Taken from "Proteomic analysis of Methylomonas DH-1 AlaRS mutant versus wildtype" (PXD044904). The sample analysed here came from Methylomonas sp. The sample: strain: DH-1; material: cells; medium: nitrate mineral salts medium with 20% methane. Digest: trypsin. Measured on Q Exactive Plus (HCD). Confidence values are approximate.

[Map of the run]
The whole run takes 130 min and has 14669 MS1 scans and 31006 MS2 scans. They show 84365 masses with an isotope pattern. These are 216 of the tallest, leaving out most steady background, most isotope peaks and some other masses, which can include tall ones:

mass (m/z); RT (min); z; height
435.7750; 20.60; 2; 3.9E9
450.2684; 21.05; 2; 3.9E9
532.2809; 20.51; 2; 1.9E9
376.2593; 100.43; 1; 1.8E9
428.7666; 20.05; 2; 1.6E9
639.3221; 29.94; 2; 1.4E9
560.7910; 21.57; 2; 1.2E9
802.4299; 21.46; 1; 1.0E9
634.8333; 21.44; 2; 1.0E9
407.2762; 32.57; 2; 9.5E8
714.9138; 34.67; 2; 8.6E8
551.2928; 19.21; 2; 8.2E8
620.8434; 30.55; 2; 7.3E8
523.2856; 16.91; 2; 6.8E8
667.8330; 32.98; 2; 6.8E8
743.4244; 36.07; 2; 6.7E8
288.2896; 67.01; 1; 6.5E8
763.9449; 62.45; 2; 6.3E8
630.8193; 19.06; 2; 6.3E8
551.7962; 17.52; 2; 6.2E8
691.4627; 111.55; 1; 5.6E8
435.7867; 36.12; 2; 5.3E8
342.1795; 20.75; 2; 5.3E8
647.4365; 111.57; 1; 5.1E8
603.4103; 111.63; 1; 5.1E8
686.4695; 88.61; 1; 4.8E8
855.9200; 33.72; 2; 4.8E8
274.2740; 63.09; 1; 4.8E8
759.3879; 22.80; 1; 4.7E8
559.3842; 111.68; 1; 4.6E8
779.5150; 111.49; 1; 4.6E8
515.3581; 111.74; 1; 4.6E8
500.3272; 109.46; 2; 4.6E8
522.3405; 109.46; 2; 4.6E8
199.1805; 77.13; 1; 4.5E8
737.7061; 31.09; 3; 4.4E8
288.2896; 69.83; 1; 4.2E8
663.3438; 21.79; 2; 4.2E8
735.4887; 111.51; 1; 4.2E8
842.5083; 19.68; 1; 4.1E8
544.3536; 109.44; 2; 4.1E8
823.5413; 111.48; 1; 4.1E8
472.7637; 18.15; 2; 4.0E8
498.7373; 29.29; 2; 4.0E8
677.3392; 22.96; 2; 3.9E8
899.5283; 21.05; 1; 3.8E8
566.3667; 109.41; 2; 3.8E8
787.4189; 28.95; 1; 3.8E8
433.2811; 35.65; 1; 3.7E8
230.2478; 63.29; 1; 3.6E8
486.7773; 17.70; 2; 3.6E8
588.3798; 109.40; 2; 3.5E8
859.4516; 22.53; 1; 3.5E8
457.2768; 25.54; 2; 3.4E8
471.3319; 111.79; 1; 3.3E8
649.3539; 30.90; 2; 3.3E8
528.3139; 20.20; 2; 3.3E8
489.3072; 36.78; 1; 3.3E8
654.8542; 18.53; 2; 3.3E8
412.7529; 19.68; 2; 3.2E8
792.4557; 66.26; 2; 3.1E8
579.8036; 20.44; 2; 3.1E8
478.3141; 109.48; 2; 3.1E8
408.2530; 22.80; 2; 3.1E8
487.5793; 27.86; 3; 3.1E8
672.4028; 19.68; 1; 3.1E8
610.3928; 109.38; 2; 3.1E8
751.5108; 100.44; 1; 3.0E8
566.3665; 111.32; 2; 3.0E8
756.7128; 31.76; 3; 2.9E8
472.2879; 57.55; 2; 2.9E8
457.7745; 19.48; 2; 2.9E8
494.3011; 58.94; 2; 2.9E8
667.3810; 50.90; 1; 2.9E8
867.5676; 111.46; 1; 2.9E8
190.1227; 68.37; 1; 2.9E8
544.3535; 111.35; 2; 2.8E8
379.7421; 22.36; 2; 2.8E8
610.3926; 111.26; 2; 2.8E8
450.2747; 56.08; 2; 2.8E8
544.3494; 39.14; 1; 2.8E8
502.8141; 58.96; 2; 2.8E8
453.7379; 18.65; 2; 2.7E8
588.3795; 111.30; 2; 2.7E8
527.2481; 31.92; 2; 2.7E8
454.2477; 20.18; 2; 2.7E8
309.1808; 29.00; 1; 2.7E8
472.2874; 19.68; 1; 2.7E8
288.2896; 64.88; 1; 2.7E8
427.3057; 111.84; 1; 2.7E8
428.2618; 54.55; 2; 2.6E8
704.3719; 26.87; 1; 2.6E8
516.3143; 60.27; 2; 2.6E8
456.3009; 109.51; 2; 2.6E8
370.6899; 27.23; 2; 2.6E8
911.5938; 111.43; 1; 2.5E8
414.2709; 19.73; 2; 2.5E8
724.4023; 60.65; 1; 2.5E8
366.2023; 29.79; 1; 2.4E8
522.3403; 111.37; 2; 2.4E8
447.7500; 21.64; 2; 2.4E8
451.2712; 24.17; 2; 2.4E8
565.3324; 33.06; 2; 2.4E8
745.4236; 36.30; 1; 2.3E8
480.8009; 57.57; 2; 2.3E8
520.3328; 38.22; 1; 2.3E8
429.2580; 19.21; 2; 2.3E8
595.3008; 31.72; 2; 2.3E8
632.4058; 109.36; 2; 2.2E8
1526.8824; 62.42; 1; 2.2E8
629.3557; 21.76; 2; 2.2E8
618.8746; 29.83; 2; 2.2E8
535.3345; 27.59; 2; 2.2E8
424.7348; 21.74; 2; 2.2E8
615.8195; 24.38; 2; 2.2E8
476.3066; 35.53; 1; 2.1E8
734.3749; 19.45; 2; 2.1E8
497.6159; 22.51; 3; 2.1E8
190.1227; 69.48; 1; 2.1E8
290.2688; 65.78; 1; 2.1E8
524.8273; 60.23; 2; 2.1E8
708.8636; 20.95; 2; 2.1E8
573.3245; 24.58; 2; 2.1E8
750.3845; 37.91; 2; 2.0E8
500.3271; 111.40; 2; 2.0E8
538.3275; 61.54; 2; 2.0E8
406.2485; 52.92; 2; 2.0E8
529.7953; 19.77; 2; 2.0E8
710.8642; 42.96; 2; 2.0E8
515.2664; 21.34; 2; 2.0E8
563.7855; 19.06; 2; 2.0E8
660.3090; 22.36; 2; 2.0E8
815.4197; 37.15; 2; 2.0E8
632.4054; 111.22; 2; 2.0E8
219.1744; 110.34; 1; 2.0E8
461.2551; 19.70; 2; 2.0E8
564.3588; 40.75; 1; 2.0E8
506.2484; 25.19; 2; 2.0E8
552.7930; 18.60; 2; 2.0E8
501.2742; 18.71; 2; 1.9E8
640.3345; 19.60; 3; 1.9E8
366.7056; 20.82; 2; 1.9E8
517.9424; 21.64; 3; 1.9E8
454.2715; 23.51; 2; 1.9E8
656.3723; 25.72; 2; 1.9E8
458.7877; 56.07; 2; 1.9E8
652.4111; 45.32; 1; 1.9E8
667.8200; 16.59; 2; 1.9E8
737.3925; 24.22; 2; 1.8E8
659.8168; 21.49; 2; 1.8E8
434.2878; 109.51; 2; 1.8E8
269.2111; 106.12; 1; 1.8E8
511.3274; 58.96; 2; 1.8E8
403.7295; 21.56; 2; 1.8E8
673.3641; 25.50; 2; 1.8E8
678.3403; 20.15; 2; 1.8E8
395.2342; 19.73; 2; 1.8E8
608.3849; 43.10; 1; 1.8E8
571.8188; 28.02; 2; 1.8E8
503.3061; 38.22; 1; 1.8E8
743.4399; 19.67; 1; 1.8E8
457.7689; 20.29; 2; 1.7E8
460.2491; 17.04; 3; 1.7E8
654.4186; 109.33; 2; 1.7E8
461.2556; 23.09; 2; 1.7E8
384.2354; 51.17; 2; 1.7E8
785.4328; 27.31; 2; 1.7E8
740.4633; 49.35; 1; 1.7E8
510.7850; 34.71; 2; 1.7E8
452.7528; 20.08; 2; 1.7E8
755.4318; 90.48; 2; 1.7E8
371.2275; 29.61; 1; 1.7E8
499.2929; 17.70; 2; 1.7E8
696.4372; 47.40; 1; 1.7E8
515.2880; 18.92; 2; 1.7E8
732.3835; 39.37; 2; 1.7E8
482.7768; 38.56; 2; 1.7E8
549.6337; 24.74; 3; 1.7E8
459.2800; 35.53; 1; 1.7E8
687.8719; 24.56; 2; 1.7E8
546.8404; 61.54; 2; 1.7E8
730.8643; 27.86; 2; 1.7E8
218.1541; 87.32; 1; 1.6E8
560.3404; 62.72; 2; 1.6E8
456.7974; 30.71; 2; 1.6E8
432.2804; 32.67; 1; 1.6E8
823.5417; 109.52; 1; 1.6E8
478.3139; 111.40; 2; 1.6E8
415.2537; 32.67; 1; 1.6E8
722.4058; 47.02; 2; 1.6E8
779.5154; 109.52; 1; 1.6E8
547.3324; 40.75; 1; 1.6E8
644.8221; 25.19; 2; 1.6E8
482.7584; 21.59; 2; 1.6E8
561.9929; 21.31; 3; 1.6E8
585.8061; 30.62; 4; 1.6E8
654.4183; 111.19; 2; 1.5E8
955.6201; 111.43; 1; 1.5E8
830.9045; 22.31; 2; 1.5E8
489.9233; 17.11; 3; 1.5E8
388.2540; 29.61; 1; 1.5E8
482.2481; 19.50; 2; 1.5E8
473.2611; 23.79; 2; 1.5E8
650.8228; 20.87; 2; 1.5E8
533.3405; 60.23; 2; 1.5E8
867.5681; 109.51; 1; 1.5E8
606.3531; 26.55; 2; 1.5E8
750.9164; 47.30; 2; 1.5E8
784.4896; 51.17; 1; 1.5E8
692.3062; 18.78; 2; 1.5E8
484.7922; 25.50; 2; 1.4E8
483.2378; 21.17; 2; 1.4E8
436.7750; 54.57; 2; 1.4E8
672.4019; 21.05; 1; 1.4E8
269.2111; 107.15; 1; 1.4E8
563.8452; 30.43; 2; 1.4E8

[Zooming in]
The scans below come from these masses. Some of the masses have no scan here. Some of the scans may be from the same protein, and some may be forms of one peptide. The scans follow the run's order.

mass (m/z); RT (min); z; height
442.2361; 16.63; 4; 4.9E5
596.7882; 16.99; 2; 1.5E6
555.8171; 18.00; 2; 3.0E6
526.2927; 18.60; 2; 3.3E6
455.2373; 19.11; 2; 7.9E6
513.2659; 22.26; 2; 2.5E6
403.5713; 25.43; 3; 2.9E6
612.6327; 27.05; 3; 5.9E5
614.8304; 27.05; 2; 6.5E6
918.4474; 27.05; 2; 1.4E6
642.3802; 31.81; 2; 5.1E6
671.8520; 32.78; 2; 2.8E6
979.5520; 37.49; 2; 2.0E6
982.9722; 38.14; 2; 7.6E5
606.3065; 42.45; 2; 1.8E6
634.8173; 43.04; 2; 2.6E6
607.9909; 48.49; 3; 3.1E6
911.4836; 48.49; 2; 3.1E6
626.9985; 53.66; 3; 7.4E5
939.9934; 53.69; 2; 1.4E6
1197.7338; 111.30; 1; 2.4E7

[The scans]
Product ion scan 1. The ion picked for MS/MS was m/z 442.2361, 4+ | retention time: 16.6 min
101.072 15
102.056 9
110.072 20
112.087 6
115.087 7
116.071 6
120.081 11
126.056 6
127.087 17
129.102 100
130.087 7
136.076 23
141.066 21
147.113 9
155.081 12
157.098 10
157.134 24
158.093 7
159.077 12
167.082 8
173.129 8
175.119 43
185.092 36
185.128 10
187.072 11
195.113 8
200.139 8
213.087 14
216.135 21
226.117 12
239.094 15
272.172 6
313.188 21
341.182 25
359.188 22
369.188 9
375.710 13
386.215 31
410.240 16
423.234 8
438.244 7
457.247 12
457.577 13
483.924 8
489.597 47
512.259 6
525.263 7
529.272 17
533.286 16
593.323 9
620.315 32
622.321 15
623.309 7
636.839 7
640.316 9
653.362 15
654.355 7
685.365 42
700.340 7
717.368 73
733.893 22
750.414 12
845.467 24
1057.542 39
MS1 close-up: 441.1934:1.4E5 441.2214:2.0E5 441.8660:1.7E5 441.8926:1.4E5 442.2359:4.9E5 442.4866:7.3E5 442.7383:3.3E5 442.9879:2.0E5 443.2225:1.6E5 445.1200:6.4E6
Peak labels: y6 = 717.368 | y13³⁺ = 489.597 | y1 = 175.119 | y12²⁺ = 685.365 | y9 = 1057.542 | internal PS = 185.092 | y5 = 620.315 | y3 = 386.215 | internal KPD = 341.182 | y7 = 845.467 | a2 = 157.134 | y6²⁺ = 359.188 | y13²⁺ = 733.893 | internal PSK = 313.188 | internal SK = 216.135 | y9²⁺ = 529.272 | internal PPSK = 410.240 | y4 = 533.286 | internal PPSKPD = 622.321 | internal PSKPDK = 653.362 | internal DP = 213.087 | y12³⁺+i = 457.577 | y12³⁺ = 457.247 | internal AD-CO = 159.077 | imm(F) = 120.081 | internal AD = 187.072 | b2 = 185.128 | internal PS-CO = 157.098 | y10²⁺ = 593.323 | y3-NH3 = 369.188 | internal PS-H2O = 167.082 | internal PP = 195.113 | y7²⁺ = 423.234 | y11²⁺ = 636.839 | y1-NH3 = 158.093 | y6-NH3 = 700.340 | internal PSKPD = 525.263 | imm(R-NH3) = 112.087
Ranked matches:
1. IADPPSKPDKPSFPNR (0.99)
From: Exosortase (A1507_23045, A0A177NQ92, Methylomonas koyamae)

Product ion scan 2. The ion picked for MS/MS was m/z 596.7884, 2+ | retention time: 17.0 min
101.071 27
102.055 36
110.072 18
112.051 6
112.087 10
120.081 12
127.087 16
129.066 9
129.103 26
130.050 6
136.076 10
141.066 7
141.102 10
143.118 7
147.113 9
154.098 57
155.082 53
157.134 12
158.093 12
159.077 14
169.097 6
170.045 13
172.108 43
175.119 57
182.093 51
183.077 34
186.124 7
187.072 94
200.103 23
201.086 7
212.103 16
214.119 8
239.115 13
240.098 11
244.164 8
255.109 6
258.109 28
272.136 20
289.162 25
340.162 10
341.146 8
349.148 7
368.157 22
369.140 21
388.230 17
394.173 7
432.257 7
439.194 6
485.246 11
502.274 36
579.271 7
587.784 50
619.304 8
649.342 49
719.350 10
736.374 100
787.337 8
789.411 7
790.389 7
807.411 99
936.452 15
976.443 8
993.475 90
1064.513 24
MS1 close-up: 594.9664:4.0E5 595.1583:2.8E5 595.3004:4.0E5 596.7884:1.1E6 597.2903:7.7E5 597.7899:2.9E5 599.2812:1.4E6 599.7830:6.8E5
Peak labels: y6 = 736.374 | y7 = 807.411 | internal GE = 187.072 | y9 = 993.475 | y1 = 175.119 | b2-H2O = 182.093 | parent-H2O²⁺ = 587.784 | y5 = 649.342 | a2 = 172.108 | y4 = 502.274 | imm(E) = 102.055 | b2-NH3 = 183.077 | internal AGE = 258.109 | a1 = 101.071 | y2 = 289.162 | y10 = 1064.513 | b2 = 200.103 | b4-H2O = 368.157 | b4-NH3 = 369.140 | y2-NH3 = 272.136 | y3 = 388.230 | y8 = 936.452 | internal AS = 159.077 | b3-H2O = 239.115 | imm(F) = 120.081 | y1-NH3 = 158.093 | y4-NH3 = 485.246 | b3-NH3 = 240.098 | y6-NH3 = 719.350 | imm(R-NH3) = 112.087 | internal AG = 129.066 | b8-H2O = 787.337 | internal NV = 214.119 | y9-NH3 = 976.443 | internal AS-H2O = 141.066 | y7-NH3 = 790.389 | internal SFN = 349.148 | internal NV-CO = 186.124 | internal EA = 201.086 | b5-H2O = 439.194
Ranked matches:
1. QAGEASFNVNR (0.99)
From: YicC family protein (A1356_19350, A0AA91I4F0, Methylomonas koyamae)

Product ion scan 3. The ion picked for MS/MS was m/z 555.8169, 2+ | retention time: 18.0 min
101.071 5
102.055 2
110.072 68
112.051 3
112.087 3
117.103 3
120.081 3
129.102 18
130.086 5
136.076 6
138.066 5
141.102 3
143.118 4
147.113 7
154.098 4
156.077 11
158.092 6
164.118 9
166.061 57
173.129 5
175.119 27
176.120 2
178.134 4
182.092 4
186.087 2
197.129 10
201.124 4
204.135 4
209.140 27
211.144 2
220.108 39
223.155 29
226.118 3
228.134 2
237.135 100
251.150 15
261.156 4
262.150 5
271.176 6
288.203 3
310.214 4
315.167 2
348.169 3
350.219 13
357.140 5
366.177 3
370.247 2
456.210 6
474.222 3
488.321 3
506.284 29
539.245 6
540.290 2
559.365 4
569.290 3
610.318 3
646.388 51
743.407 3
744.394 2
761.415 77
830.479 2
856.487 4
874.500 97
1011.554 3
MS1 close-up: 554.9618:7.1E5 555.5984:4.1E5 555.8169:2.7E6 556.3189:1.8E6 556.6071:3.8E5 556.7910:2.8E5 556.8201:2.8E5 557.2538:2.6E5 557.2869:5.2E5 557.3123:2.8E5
Peak labels: b2 = 237.135 | y8 = 874.500 | y7 = 761.415 | imm(H) = 110.072 | y6 = 646.388 | y9²⁺ = 506.284 | internal HI-CO = 223.155 | y1 = 175.119 | a2 = 209.140 | internal HI = 251.150 | b3 = 350.219 | y2-NH3 = 271.176 | y1-NH3 = 158.092 | internal TV-CO = 173.129 | internal TV = 201.124 | y8-H2O = 856.487 | y2 = 288.203 | y4 = 488.321 | y7-H2O = 743.407 | internal HID = 366.177 | imm(R-NH3) = 112.087 | y9 = 1011.554 | y7-NH3 = 744.394 | y3-NH3 = 370.247
Ranked matches:
1. VHIDSATVIR (0.99)
From: Exosortase (A1507_23045, A0A177NQ92, Methylomonas koyamae)

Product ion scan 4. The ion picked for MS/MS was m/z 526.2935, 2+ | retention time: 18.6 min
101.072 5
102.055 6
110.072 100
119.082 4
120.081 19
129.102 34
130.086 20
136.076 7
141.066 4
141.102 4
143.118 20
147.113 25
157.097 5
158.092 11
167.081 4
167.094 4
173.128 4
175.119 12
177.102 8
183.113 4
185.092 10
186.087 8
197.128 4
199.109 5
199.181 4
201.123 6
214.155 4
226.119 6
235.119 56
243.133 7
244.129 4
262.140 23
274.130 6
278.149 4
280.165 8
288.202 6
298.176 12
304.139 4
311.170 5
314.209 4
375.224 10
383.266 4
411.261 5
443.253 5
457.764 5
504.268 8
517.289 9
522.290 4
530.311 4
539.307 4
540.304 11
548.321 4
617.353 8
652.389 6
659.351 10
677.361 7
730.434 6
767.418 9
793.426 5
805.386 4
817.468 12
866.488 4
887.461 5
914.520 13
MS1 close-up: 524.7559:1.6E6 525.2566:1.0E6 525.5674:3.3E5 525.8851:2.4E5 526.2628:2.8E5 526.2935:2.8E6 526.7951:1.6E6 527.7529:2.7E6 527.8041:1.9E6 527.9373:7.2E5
Peak labels: imm(H) = 110.072 | b2 = 235.119 | y1-H2O = 129.102 | y1 = 147.113 | y2 = 262.140 | y1-NH3 = 130.086 | y8 = 914.520 | internal PSI = 298.176 | y7 = 817.468 | internal PSIIE = 540.304 | b6-H2O = 659.351 | y3 = 375.224 | internal PS = 185.092 | parent-H2O²⁺ = 517.289 | y5 = 617.353 | internal PSI-H2O = 280.165 | y4 = 504.268 | internal IE = 243.133 | b6 = 677.361 | internal SI = 201.123 | imm(E) = 102.055 | y6 = 730.434 | y8²⁺ = 457.764 | internal PSII = 411.261 | internal PS-CO = 157.097 | b8-H2O = 887.461 | internal SIIE = 443.253 | y2-H2O = 244.129 | b3-H2O = 304.139 | internal PS-H2O = 167.081 | b5-H2O = 530.311 | internal SI-CO = 173.128 | internal SI-H2O = 183.113 | b5 = 548.321 | internal SII = 314.209
Ranked matches:
1. HPSIIEIDK (0.99)
From: Exosortase (A1507_23045, A0A177NQ92, Methylomonas koyamae)

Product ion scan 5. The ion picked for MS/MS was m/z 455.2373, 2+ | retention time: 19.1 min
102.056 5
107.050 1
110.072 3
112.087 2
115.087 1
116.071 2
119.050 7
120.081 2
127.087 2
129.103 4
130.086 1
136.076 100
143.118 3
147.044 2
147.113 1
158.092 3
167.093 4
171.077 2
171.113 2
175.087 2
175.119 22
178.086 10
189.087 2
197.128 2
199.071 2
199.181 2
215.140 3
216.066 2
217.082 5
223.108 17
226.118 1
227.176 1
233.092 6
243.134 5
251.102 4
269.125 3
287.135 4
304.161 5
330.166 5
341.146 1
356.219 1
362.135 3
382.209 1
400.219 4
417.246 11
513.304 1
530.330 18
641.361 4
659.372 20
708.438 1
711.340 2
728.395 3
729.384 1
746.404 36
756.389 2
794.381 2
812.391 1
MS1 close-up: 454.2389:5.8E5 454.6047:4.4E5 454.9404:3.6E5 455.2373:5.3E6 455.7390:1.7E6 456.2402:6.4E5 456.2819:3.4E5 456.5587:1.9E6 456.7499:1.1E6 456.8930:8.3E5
Peak labels: imm(Y) = 136.076 | y6 = 746.404 | y1 = 175.119 | y5 = 659.372 | y4 = 530.330 | a2 = 223.108 | y3 = 417.246 | b2-H2O = 233.092 | internal SEL = 330.166 | y2 = 304.161 | internal EL = 243.134 | internal SE = 217.082 | imm(E) = 102.056 | y2-NH3 = 287.135 | y5-H2O = 641.361 | b2 = 251.102 | y3-NH3 = 400.219 | y1-NH3 = 158.092 | y6-H2O = 728.395 | b3-H2O = 362.135 | internal EL-CO = 215.140 | internal SE-CO = 189.087 | internal LL-CO = 199.181 | imm(R-NH3) = 112.087 | internal SE-H2O = 199.071 | internal LL = 227.176 | y4-NH3 = 513.304 | y6-NH3 = 729.384 | internal ELL = 356.219
Ranked matches:
1. YSELLER (0.99)
From: Exosortase (A1507_23045, A0A177NQ92, Methylomonas koyamae)

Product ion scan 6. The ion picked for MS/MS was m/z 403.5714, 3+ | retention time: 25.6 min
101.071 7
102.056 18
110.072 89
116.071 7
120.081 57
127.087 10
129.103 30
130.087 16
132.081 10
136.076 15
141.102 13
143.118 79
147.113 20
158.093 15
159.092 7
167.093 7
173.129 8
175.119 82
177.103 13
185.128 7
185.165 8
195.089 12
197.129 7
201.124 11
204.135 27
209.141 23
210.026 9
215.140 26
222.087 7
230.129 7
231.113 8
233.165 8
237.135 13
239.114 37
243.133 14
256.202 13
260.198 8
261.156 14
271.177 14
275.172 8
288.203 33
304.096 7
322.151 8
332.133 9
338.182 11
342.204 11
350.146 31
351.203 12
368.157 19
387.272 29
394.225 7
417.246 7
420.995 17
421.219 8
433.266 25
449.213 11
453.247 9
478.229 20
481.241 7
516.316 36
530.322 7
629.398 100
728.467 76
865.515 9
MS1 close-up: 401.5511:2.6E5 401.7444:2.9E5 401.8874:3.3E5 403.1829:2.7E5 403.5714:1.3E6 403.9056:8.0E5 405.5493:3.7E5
Peak labels: y5 = 629.398 | imm(H) = 110.072 | y1 = 175.119 | y6 = 728.467 | internal TH = 239.114 | y4 = 516.316 | y2 = 288.203 | internal ETH-H2O = 350.146 | y3 = 387.272 | a2 = 215.140 | y7²⁺ = 433.266 | internal HV-CO = 209.141 | internal ETH = 368.157 | imm(E) = 102.056 | y1-NH3 = 158.093 | y2-NH3 = 271.177 | b2 = 243.133 | internal HV = 237.135 | internal THV = 338.182 | internal VLE = 342.204 | a4 = 453.247 | b4 = 481.241
Ranked matches:
1. LETHVLEVLR (0.99)
From: YicC family protein (A1356_19350, A0AA91I4F0, Methylomonas koyamae)

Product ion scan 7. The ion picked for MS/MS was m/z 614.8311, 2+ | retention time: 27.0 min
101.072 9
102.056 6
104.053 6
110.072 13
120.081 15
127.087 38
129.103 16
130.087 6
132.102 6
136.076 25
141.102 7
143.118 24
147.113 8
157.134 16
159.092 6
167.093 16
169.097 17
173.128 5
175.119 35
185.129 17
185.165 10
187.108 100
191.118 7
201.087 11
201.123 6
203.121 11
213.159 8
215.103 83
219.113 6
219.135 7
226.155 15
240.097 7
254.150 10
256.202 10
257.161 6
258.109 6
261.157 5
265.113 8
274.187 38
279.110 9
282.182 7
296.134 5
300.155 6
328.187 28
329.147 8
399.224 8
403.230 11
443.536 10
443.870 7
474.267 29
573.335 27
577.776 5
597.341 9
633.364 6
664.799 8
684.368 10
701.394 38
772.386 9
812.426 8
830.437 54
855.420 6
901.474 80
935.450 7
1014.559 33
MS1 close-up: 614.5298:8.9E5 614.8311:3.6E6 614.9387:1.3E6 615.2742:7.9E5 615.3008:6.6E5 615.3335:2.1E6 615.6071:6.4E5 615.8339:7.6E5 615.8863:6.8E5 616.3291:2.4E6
Peak labels: a2 = 187.108 | b2 = 215.103 | y8 = 901.474 | y7 = 830.437 | y2 = 274.187 | y6 = 701.394 | y1 = 175.119 | y9 = 1014.559 | y4 = 474.267 | b3 = 328.187 | y5 = 573.335 | internal LA = 185.129 | internal LA-CO = 157.134 | internal AE = 201.087 | y3 = 403.230 | y6-NH3 = 684.368 | internal VL-CO = 185.165 | imm(Q) = 101.072 | y7-H2O = 812.426 | b4 = 399.224 | internal AEQ = 329.147 | internal VL = 213.159 | internal EQ-H2O = 240.097 | internal VAE = 300.155 | imm(E) = 102.056 | y2-NH3 = 257.161 | internal EQ = 258.109
Ranked matches:
1. DVLAEQVAEVR (0.99)
From: Exosortase (A1507_23045, A0A177NQ92, Methylomonas koyamae)

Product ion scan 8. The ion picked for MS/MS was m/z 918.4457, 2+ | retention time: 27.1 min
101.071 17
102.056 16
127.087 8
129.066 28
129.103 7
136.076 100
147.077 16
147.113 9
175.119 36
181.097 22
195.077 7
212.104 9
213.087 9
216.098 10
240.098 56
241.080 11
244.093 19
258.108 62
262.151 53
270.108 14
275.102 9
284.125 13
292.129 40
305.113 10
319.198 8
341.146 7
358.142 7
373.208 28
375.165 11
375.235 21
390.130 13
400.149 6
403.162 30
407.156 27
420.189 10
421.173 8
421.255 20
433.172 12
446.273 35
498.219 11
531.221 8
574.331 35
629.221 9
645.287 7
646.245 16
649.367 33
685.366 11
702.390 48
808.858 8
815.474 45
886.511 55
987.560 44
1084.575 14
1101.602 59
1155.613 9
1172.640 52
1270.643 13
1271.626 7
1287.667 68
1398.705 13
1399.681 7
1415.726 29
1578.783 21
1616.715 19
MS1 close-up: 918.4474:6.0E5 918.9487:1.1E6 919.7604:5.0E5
Peak labels: imm(Y) = 136.076 | y12 = 1287.667 | b2 = 258.108 | y10 = 1101.602 | b2-H2O = 240.098 | y8 = 886.511 | y2 = 262.151 | y11 = 1172.640 | y6 = 702.390 | y7 = 815.474 | y9 = 987.560 | internal QY = 292.129 | y1 = 175.119 | y5 = 574.331 | y4 = 446.273 | b3-H2O = 403.162 | y13 = 1415.726 | internal YQD = 407.156 | y3 = 375.235 | y14 = 1578.783 | internal QD = 244.093 | imm(Q) = 101.071 | b5-H2O = 646.245 | a1 = 102.056 | y10-NH3 = 1084.575 | y12-NH3 = 1270.643 | y13-NH3 = 1398.705 | y6-NH3 = 685.366 | b2-NH3 = 241.080 | internal QYQ = 420.189 | internal NT = 216.098 | y11-NH3 = 1155.613 | b3 = 421.173 | b4-H2O = 531.221
Ranked matches:
1. EQYQDANTALQQAISR (0.99)
From: Exosortase (A1507_23045, A0A177NQ92, Methylomonas koyamae)

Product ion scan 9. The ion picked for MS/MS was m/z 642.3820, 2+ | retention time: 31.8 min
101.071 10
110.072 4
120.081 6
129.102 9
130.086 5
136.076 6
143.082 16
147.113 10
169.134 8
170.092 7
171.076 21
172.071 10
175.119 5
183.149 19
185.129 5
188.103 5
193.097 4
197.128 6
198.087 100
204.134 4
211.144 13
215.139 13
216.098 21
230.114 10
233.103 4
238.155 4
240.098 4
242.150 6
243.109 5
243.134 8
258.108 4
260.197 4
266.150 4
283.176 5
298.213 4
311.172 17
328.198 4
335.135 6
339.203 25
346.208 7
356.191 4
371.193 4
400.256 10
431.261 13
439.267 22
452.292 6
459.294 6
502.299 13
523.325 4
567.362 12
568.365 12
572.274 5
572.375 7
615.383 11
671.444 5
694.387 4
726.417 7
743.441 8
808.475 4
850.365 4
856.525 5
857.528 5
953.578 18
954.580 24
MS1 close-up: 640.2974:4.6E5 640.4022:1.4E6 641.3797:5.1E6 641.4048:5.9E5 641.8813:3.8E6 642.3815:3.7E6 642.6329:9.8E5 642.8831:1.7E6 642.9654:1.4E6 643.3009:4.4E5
Peak labels: a2 = 215.139 | imm(Q) = 101.071 | y1 = 147.113 | y1-H2O = 129.102 | b2 = 243.134 | y3 = 346.208 | y5 = 572.375 | y4 = 459.294 | y1-NH3 = 130.086 | y6 = 671.444 | b3 = 371.193 | y3-H2O = 328.198
Ranked matches:
1. LEQELVLLAQK (0.90)
From: YicC family protein (A1356_19350, A0AA91I4F0, Methylomonas koyamae)

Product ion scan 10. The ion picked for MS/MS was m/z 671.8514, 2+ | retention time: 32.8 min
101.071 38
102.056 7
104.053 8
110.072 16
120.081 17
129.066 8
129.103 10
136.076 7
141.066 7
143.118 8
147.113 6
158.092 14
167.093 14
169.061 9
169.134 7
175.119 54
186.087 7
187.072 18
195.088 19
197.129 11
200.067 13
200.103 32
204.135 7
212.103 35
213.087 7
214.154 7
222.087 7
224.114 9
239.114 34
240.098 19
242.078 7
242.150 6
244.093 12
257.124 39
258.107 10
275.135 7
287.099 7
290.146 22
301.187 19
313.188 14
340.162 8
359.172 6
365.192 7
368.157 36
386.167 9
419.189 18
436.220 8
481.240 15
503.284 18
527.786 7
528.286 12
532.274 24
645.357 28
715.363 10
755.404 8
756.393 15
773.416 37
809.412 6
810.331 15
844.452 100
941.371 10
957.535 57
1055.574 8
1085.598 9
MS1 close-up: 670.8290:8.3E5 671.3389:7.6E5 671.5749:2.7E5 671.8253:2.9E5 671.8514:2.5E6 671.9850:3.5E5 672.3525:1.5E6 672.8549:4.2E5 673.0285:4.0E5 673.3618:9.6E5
Peak labels: y7 = 844.452 | y8 = 957.535 | y1 = 175.119 | internal GAQ = 257.124 | imm(Q) = 101.071 | y6 = 773.416 | b4-H2O = 368.157 | internal AQ = 200.103 | y5 = 645.357 | y4 = 532.274 | y2 = 290.146 | b3-H2O = 240.098 | b2 = 187.072 | y3 = 419.189 | y6-NH3 = 756.393 | b5-H2O = 481.240 | internal AQL = 313.188 | y1-NH3 = 158.092 | b3 = 258.107 | y9 = 1085.598 | b2-H2O = 169.061 | b4 = 386.167 | internal GA = 129.066 | y6-H2O = 755.404 | internal QL-CO = 214.154 | a1 = 102.056 | internal QL = 242.150
Ranked matches:
1. EGAQLAQLLEDR (0.99)
From: YicC family protein (A1356_19350, A0AA91I4F0, Methylomonas koyamae)

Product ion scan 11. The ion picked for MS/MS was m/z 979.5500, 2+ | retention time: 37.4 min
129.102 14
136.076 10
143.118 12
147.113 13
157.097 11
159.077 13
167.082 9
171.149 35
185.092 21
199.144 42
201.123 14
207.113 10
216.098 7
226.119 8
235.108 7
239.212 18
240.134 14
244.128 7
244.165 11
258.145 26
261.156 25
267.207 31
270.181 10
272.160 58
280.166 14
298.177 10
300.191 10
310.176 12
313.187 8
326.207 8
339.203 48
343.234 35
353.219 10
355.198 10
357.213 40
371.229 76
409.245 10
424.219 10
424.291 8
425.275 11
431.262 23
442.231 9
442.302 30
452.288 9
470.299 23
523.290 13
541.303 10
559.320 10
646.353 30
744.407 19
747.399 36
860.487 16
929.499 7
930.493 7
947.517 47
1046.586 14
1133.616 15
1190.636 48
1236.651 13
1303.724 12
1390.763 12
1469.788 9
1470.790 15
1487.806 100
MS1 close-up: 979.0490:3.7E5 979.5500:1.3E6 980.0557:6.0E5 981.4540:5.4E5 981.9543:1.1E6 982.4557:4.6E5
Peak labels: y15 = 1487.806 | internal VTGL = 371.229 | internal TGL = 272.160 | b4-H2O = 339.203 | y12 = 1190.636 | y9 = 947.517 | b2 = 199.144 | b4 = 357.213 | y7 = 747.399 | a2 = 171.149 | y6 = 646.353 | a5 = 442.302 | internal VTG = 258.145 | y2 = 261.156 | b5 = 470.299 | y4 = 431.262 | internal PS = 185.092 | y15²⁺ = 744.407 | y8 = 860.487 | y11 = 1133.616 | y15-NH3 = 1470.790 | y10 = 1046.586 | internal VTG-H2O = 240.134 | internal VT = 201.123 | y1-H2O = 129.102 | internal LPS-H2O = 280.166 | internal TG = 159.077 | y1 = 147.113 | y14 = 1390.763 | y13 = 1303.724 | internal PS-CO = 157.097 | internal LPS = 298.177 | internal GLPS = 355.198 | y5 = 559.320 | b3 = 300.191 | internal PS-H2O = 167.082 | internal PSLGS = 442.231 | y15-H2O = 1469.788 | b5-H2O = 452.288 | internal SQ = 216.098 | y2-NH3 = 244.128 | y9-NH3 = 930.493
Ranked matches:
1. VVTGLPSLGSVSLTSQGINK with an M+1 precursor (0.99)
From: Exosortase (A1507_23045, A0A177NQ92, Methylomonas koyamae)

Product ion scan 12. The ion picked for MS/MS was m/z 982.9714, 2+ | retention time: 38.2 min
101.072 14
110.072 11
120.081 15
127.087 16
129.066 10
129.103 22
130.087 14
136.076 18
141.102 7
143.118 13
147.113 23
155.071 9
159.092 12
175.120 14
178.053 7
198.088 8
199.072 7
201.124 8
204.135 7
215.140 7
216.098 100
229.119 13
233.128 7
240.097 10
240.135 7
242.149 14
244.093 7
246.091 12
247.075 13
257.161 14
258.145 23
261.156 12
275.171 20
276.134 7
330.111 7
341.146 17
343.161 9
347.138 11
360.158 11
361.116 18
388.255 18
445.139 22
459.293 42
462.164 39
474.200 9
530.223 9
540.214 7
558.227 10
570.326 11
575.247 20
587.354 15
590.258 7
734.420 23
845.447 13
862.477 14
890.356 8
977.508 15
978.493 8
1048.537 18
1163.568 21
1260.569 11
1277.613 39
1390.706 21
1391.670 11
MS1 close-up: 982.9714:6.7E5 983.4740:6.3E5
Peak labels: b2 = 216.098 | y4 = 459.293 | y11 = 1277.613 | b4 = 462.164 | y2-NH3 = 258.145 | y1 = 147.113 | y6 = 734.420 | y1-H2O = 129.103 | b4-NH3 = 445.139 | y12 = 1390.706 | y10 = 1163.568 | y2 = 275.171 | b5 = 575.247 | y3 = 388.255 | y9 = 1048.537 | internal NMD = 361.116 | y5 = 587.354 | imm(F) = 120.081 | y8 = 977.508 | y1-NH3 = 130.087 | imm(Q) = 101.072 | internal LQ = 242.149 | y2-H2O = 257.161 | y7 = 862.477 | internal DL = 229.119 | internal MD = 247.075 | y7-NH3 = 845.447 | internal NM = 246.091 | y5-NH3 = 570.326 | b3 = 347.138 | internal MDL = 360.158 | b5-NH3 = 558.227 | internal LND = 343.161 | internal NMDL = 474.200 | b2-H2O = 198.088 | internal DL-CO = 201.124 | b3-NH3 = 330.111 | internal QF = 276.134 | internal DQ = 244.093 | b2-NH3 = 199.072
Ranked matches:
1. TNMDLLNDADQFQALQK (0.99)
From: Exosortase (A1507_23045, A0A177NQ92, Methylomonas koyamae)

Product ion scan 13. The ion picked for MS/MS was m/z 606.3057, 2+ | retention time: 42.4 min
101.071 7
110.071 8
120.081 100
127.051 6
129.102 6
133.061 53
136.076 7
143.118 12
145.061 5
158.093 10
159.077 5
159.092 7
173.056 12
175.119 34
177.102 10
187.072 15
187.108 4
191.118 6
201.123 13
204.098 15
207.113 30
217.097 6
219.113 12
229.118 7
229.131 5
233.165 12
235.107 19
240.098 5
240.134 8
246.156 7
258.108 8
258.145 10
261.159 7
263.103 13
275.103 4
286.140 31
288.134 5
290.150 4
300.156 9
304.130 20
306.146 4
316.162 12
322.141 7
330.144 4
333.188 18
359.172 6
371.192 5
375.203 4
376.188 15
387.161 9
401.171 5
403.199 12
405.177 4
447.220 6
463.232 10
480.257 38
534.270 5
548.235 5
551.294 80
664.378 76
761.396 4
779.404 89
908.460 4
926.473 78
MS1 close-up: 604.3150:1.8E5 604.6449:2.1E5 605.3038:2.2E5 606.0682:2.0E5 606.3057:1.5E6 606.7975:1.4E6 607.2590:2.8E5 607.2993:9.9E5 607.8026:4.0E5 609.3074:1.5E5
Peak labels: imm(F) = 120.081 | y7 = 779.404 | y5 = 551.294 | y8 = 926.473 | y6 = 664.378 | y4 = 480.257 | y1 = 175.119 | b3 = 286.140 | internal FS-CO = 207.113 | internal FS = 235.107 | y3 = 333.188 | internal DIF = 376.188 | internal DI-CO = 201.123 | internal FD = 263.103 | y3-NH3 = 316.162 | internal IF-CO = 233.165 | b2 = 173.056 | internal AF = 219.113 | y1-NH3 = 158.093 | a3 = 258.145 | y4-NH3 = 463.232 | internal DIA = 300.156 | internal IF = 261.159 | y2 = 246.156 | internal DI = 229.118 | internal AF-CO = 191.118 | internal FS-H2O = 217.097 | y5-NH3 = 534.270 | a2 = 145.061 | internal SA = 159.077 | y2-NH3 = 229.131 | internal AFS-H2O = 288.134 | b5 = 548.235 | internal AFS = 306.146 | y7-H2O = 761.396 | y8-H2O = 908.460
Ranked matches:
1. GDIFDIAFSAR (0.99)
From: Exosortase (A1507_23045, A0A177NQ92, Methylomonas koyamae)

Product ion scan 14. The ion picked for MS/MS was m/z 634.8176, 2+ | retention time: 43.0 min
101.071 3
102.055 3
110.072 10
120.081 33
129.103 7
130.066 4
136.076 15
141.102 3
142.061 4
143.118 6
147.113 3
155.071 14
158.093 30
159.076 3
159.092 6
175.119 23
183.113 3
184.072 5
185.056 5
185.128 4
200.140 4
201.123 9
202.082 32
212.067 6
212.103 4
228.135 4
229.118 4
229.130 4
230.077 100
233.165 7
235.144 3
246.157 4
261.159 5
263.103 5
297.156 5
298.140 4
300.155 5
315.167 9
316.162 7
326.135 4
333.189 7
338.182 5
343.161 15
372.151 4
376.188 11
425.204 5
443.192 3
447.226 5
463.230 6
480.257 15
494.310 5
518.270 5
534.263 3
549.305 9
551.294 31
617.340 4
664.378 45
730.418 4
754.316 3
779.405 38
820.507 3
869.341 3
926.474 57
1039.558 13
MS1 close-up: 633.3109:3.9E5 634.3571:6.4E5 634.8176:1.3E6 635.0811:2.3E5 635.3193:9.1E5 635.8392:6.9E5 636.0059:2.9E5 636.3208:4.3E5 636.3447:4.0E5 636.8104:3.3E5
Against scan 13, this peptide measures about 57.02 Da heavier. Recurring here: that scan's y1, y2, y3, y4, y5, y6, y7 and y8. Moved by the same mass: scan 13's b2 to 230.077, b3 to 343.161.
Peak labels: b2 = 230.077 | y8 = 926.474 | y6 = 664.378 | y7 = 779.405 | imm(F) = 120.081 | a2 = 202.082 | y5 = 551.294 | y1-NH3 = 158.093 | y1 = 175.119 | y4 = 480.257 | b3 = 343.161 | y9 = 1039.558 | internal DIF = 376.188 | a3 = 315.167 | internal DI-CO = 201.123 | y3 = 333.189 | internal IF-CO = 233.165 | y3-NH3 = 316.162 | b2-H2O = 212.067 | y4-NH3 = 463.230 | internal DIA = 300.155 | internal FD = 263.103 | internal FDIA = 447.226 | internal IF = 261.159 | y2 = 246.157 | internal IA = 185.128 | internal DI = 229.118 | y2-NH3 = 229.130 | internal SA = 159.076 | y5-NH3 = 534.263
Ranked matches:
1. [Carbamidomethyl]-GDIFDIAFSAR (0.70)
2. another sequence or form (0.30)
From: Exosortase (A1507_23045, A0A177NQ92, Methylomonas koyamae), if the peptide is right

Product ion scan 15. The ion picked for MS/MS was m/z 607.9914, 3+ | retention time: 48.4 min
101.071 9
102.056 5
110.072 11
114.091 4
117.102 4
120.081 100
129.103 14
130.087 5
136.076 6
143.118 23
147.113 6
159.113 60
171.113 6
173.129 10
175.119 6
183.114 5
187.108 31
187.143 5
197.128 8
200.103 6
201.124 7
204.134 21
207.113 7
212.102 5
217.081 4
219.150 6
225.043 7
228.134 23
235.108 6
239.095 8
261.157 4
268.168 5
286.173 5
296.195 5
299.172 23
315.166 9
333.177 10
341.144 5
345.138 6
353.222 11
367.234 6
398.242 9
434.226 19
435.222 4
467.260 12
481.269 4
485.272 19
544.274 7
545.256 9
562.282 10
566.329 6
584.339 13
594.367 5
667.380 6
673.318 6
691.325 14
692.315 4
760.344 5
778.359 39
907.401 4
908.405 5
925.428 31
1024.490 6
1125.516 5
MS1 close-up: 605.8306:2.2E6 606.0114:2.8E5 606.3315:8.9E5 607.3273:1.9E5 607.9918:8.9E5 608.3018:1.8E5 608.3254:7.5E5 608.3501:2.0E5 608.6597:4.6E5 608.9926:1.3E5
Peak labels: imm(F) = 120.081 | a2 = 159.113 | y7 = 778.359 | b2 = 187.108 | y8 = 925.428 | internal AV-CO = 143.118 | internal VQ = 228.134 | internal VQA = 299.172 | y2 = 204.134 | y4 = 434.226 | b5 = 485.272 | y1-H2O = 129.103 | y6 = 691.325 | b6 = 584.339 | b5-H2O = 467.260 | internal TV-CO = 173.129 | y3 = 333.177 | y5 = 562.282 | y3-H2O = 315.166 | y5-NH3 = 545.256 | imm(Q) = 101.071 | internal VVQA = 398.242 | internal FS-CO = 207.113 | internal TV = 201.124 | y5-H2O = 544.274 | internal FS = 235.108 | y1 = 147.113 | y6-H2O = 673.318 | b6-H2O = 566.329 | y9 = 1024.490 | internal SEQ = 345.138 | internal QA = 200.103 | internal AV = 171.113 | y1-NH3 = 130.087 | y8-NH3 = 908.405 | b3-H2O = 268.168 | imm(E) = 102.056 | y7-H2O = 760.344 | b3 = 286.173 | internal TV-H2O = 183.114 | internal TVFS = 435.222 | internal SE = 217.081
Ranked matches:
1. SVVQAVLTVFSEQTEGK (0.99)
From: Exosortase (A1507_23045, A0A177NQ92, Methylomonas koyamae)

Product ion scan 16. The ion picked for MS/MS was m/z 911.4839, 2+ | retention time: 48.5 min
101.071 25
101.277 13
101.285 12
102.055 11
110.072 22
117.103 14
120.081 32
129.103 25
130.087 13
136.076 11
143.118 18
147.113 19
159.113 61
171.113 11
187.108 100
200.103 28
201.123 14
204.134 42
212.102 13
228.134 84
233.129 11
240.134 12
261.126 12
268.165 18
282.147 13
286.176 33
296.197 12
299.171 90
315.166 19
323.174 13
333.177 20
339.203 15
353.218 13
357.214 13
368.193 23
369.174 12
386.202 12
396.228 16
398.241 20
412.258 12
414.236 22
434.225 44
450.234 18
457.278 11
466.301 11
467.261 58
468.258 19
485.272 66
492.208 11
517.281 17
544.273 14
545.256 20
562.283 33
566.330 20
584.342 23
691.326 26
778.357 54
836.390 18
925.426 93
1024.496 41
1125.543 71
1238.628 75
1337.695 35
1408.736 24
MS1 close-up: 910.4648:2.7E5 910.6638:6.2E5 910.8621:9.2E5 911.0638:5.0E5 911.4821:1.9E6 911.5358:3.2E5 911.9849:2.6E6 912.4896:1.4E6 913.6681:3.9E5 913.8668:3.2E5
The same neutral mass as scan 15, at another charge and at about the same time. Recurring here: scan 15's y2, y3, y4, y5, y6, y7, y8 and y9.
Peak labels: b2 = 187.108 | y8 = 925.426 | internal VQA = 299.171 | internal VQ = 228.134 | y11 = 1238.628 | y10 = 1125.543 | b5 = 485.272 | a2 = 159.113 | b5-H2O = 467.261 | y7 = 778.357 | y4 = 434.225 | y2 = 204.134 | y9 = 1024.496 | y12 = 1337.695 | b3 = 286.176 | y5 = 562.283 | imm(F) = 120.081 | internal QA = 200.103 | y6 = 691.326 | y1-H2O = 129.103 | imm(Q) = 101.071 | y13 = 1408.736 | b6 = 584.342 | b4 = 414.236 | y5-NH3 = 545.256 | internal VVQA = 398.241 | y3 = 333.177 | b6-H2O = 566.330 | y1 = 147.113 | y3-H2O = 315.166 | internal AV-CO = 143.118 | b3-H2O = 268.165 | b4-H2O = 396.228 | internal TV = 201.123 | y5-H2O = 544.273 | y1-NH3 = 130.087 | internal QAVL = 412.258 | internal FSEQ = 492.208 | imm(E) = 102.055 | a5 = 457.278 | internal AV = 171.113
Ranked matches:
1. SVVQAVLTVFSEQTEGK (0.99)
From: Exosortase (A1507_23045, A0A177NQ92, Methylomonas koyamae)

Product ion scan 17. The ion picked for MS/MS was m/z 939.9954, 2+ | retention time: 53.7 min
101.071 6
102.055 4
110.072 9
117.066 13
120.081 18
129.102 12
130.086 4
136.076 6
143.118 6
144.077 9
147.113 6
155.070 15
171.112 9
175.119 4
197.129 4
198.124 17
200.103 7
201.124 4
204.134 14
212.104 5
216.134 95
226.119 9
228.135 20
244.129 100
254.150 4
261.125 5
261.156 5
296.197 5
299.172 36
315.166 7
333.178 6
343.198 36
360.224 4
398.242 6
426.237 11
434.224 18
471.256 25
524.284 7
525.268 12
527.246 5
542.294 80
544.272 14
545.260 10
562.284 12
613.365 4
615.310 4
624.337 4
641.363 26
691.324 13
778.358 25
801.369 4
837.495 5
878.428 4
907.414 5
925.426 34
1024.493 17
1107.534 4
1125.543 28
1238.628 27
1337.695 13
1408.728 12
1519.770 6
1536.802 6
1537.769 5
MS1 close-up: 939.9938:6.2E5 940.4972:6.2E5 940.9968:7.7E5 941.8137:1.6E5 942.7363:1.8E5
Compared with scan 16, this peptide measures about 57.02 Da heavier. Recurring here: that scan's y6, y7, y8, y9, y10, y11, y12 and y13. Shifted by that mass: scan 16's b2 to 244.129, b3 to 343.198, b4 to 471.256, b5 to 542.294, b6 to 641.363.
Peak labels: b2 = 244.129 | a2 = 216.134 | b5 = 542.294 | internal VQA = 299.172 | b3 = 343.198 | y8 = 925.426 | y10 = 1125.543 | y11 = 1238.628 | b6 = 641.363 | b4 = 471.256 | y7 = 778.358 | internal VQ = 228.135 | imm(F) = 120.081 | y4 = 434.224 | y9 = 1024.493 | y2 = 204.134 | y5-H2O = 544.272 | a1 = 117.066 | y12 = 1337.695 | y6 = 691.324 | y1-H2O = 129.102 | y5 = 562.284 | y13 = 1408.728 | b5-NH3 = 525.268 | y5-NH3 = 545.260 | b2-H2O = 226.119 | internal AV = 171.112 | b5-H2O = 524.284 | internal QA = 200.103 | y3-H2O = 315.166 | internal VVQA = 398.242 | y3 = 333.178 | y14-NH3 = 1519.770 | imm(Q) = 101.071 | y14 = 1536.802 | y1 = 147.113 | internal AV-CO = 143.118 | y8-H2O = 907.414 | y10-H2O = 1107.534 | a6 = 613.365 | internal TV = 201.124 | b6-NH3 = 624.337 | imm(E) = 102.055 | y1-NH3 = 130.086
Ranked matches:
1. [Carbamidomethyl]-SVVQAVLTVFSEQTEGK (0.70)
2. another sequence or form (0.30)
From: Exosortase (A1507_23045, A0A177NQ92, Methylomonas koyamae), if the peptide is right

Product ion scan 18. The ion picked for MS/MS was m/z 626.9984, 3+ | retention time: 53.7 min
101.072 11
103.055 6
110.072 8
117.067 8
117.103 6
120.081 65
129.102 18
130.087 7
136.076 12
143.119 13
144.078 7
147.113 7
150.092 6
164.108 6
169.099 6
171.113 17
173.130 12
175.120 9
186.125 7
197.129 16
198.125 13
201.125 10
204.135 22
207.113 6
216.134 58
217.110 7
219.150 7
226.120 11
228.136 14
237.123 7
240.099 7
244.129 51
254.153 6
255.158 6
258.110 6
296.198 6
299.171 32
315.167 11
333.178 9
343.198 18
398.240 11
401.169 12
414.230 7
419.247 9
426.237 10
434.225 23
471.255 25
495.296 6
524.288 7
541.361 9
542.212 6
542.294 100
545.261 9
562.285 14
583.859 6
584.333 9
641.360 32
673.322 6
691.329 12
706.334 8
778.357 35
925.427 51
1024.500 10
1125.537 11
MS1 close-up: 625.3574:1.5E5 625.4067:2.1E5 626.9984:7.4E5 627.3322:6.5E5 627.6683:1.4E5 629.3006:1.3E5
Compared with scan 16, this peptide measures about 57.02 Da heavier. Recurring here: scan 16's y3, y4, y5, y6, y7, y8, y9 and y10. Moved by the same mass: scan 16's b2 to 244.129, b3 to 343.198, b4 to 471.255, b5 to 542.294, b6 to 641.360.
Peak labels: b5 = 542.294 | imm(F) = 120.081 | a2 = 216.134 | b2 = 244.129 | y8 = 925.427 | y7 = 778.357 | internal VQA = 299.171 | b6 = 641.360 | b4 = 471.255 | y4 = 434.225 | y2 = 204.135 | b3 = 343.198 | y1-H2O = 129.102 | internal AV = 171.113 | y5 = 562.285 | internal VQ = 228.136 | internal AV-CO = 143.119 | internal TV-CO = 173.130 | y6 = 691.329 | y3-H2O = 315.167 | imm(Q) = 101.072 | internal VVQA = 398.240 | b2-H2O = 226.120 | y10 = 1125.537 | y9 = 1024.500 | internal TV = 201.125 | y5-NH3 = 545.261 | y3 = 333.178 | a1 = 117.067 | y1-NH3 = 130.087 | y1 = 147.113 | b5-H2O = 524.288 | y2-H2O = 186.125 | internal EQ-H2O = 240.099 | internal EQ = 258.110 | y6-H2O = 673.322
Ranked matches:
1. [Carbamidomethyl]-SVVQAVLTVFSEQTEGK (0.75)
2. another sequence or form (0.25)
From: Exosortase (A1507_23045, A0A177NQ92, Methylomonas koyamae), if the peptide is right

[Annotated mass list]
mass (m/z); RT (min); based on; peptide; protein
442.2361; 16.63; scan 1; IADPPSKPDKPSFPNR; Exosortase (A0A177NQ92)
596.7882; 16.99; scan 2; QAGEASFNVNR; YicC family protein (A0AA91I4F0)
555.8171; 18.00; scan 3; VHIDSATVIR; Exosortase (A0A177NQ92)
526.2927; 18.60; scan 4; HPSIIEIDK; Exosortase (A0A177NQ92)
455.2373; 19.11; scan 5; YSELLER; Exosortase (A0A177NQ92)
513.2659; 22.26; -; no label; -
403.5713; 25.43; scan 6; LETHVLEVLR; YicC family protein (A0AA91I4F0)
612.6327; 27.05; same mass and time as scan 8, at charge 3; EQYQDANTALQQAISR; Exosortase (A0A177NQ92)
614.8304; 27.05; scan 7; DVLAEQVAEVR; Exosortase (A0A177NQ92)
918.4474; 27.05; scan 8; EQYQDANTALQQAISR; Exosortase (A0A177NQ92)
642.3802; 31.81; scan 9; LEQELVLLAQK; YicC family protein (A0AA91I4F0)
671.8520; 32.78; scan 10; EGAQLAQLLEDR; YicC family protein (A0AA91I4F0)
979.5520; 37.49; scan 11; VVTGLPSLGSVSLTSQGINK with an M+1 precursor; Exosortase (A0A177NQ92)
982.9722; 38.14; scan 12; TNMDLLNDADQFQALQK; Exosortase (A0A177NQ92)
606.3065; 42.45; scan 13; GDIFDIAFSAR; Exosortase (A0A177NQ92)
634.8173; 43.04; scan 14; [Carbamidomethyl]-GDIFDIAFSAR (uncertain); Exosortase (A0A177NQ92), if the peptide is right
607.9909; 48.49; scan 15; SVVQAVLTVFSEQTEGK; Exosortase (A0A177NQ92)
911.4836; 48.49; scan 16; SVVQAVLTVFSEQTEGK; Exosortase (A0A177NQ92)
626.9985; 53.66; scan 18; [Carbamidomethyl]-SVVQAVLTVFSEQTEGK (uncertain); Exosortase (A0A177NQ92), if the peptide is right
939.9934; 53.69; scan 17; [Carbamidomethyl]-SVVQAVLTVFSEQTEGK (uncertain); Exosortase (A0A177NQ92), if the peptide is right
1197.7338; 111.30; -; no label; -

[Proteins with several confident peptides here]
- Scans 1, 3, 4, 5, 7, 8, 11, 12, 13, 15 and 16: 10 peptides of Exosortase (A1507_23045, A0A177NQ92, Methylomonas koyamae). These scans cover residues 50-59, 125-135, 142-158, 194-210, 213-228, 230-240, 282-290, 391-397, 418-433 and 470-489 of its 518 residues. Scans 14, 17 and 18 may belong here too.
- Scans 2, 6, 9 and 10: 4 peptides of YicC family protein (A1356_19350, A0AA91I4F0, Methylomonas koyamae). These scans cover residues 71-81, 148-159, 201-211 and 221-230 of its 287 residues.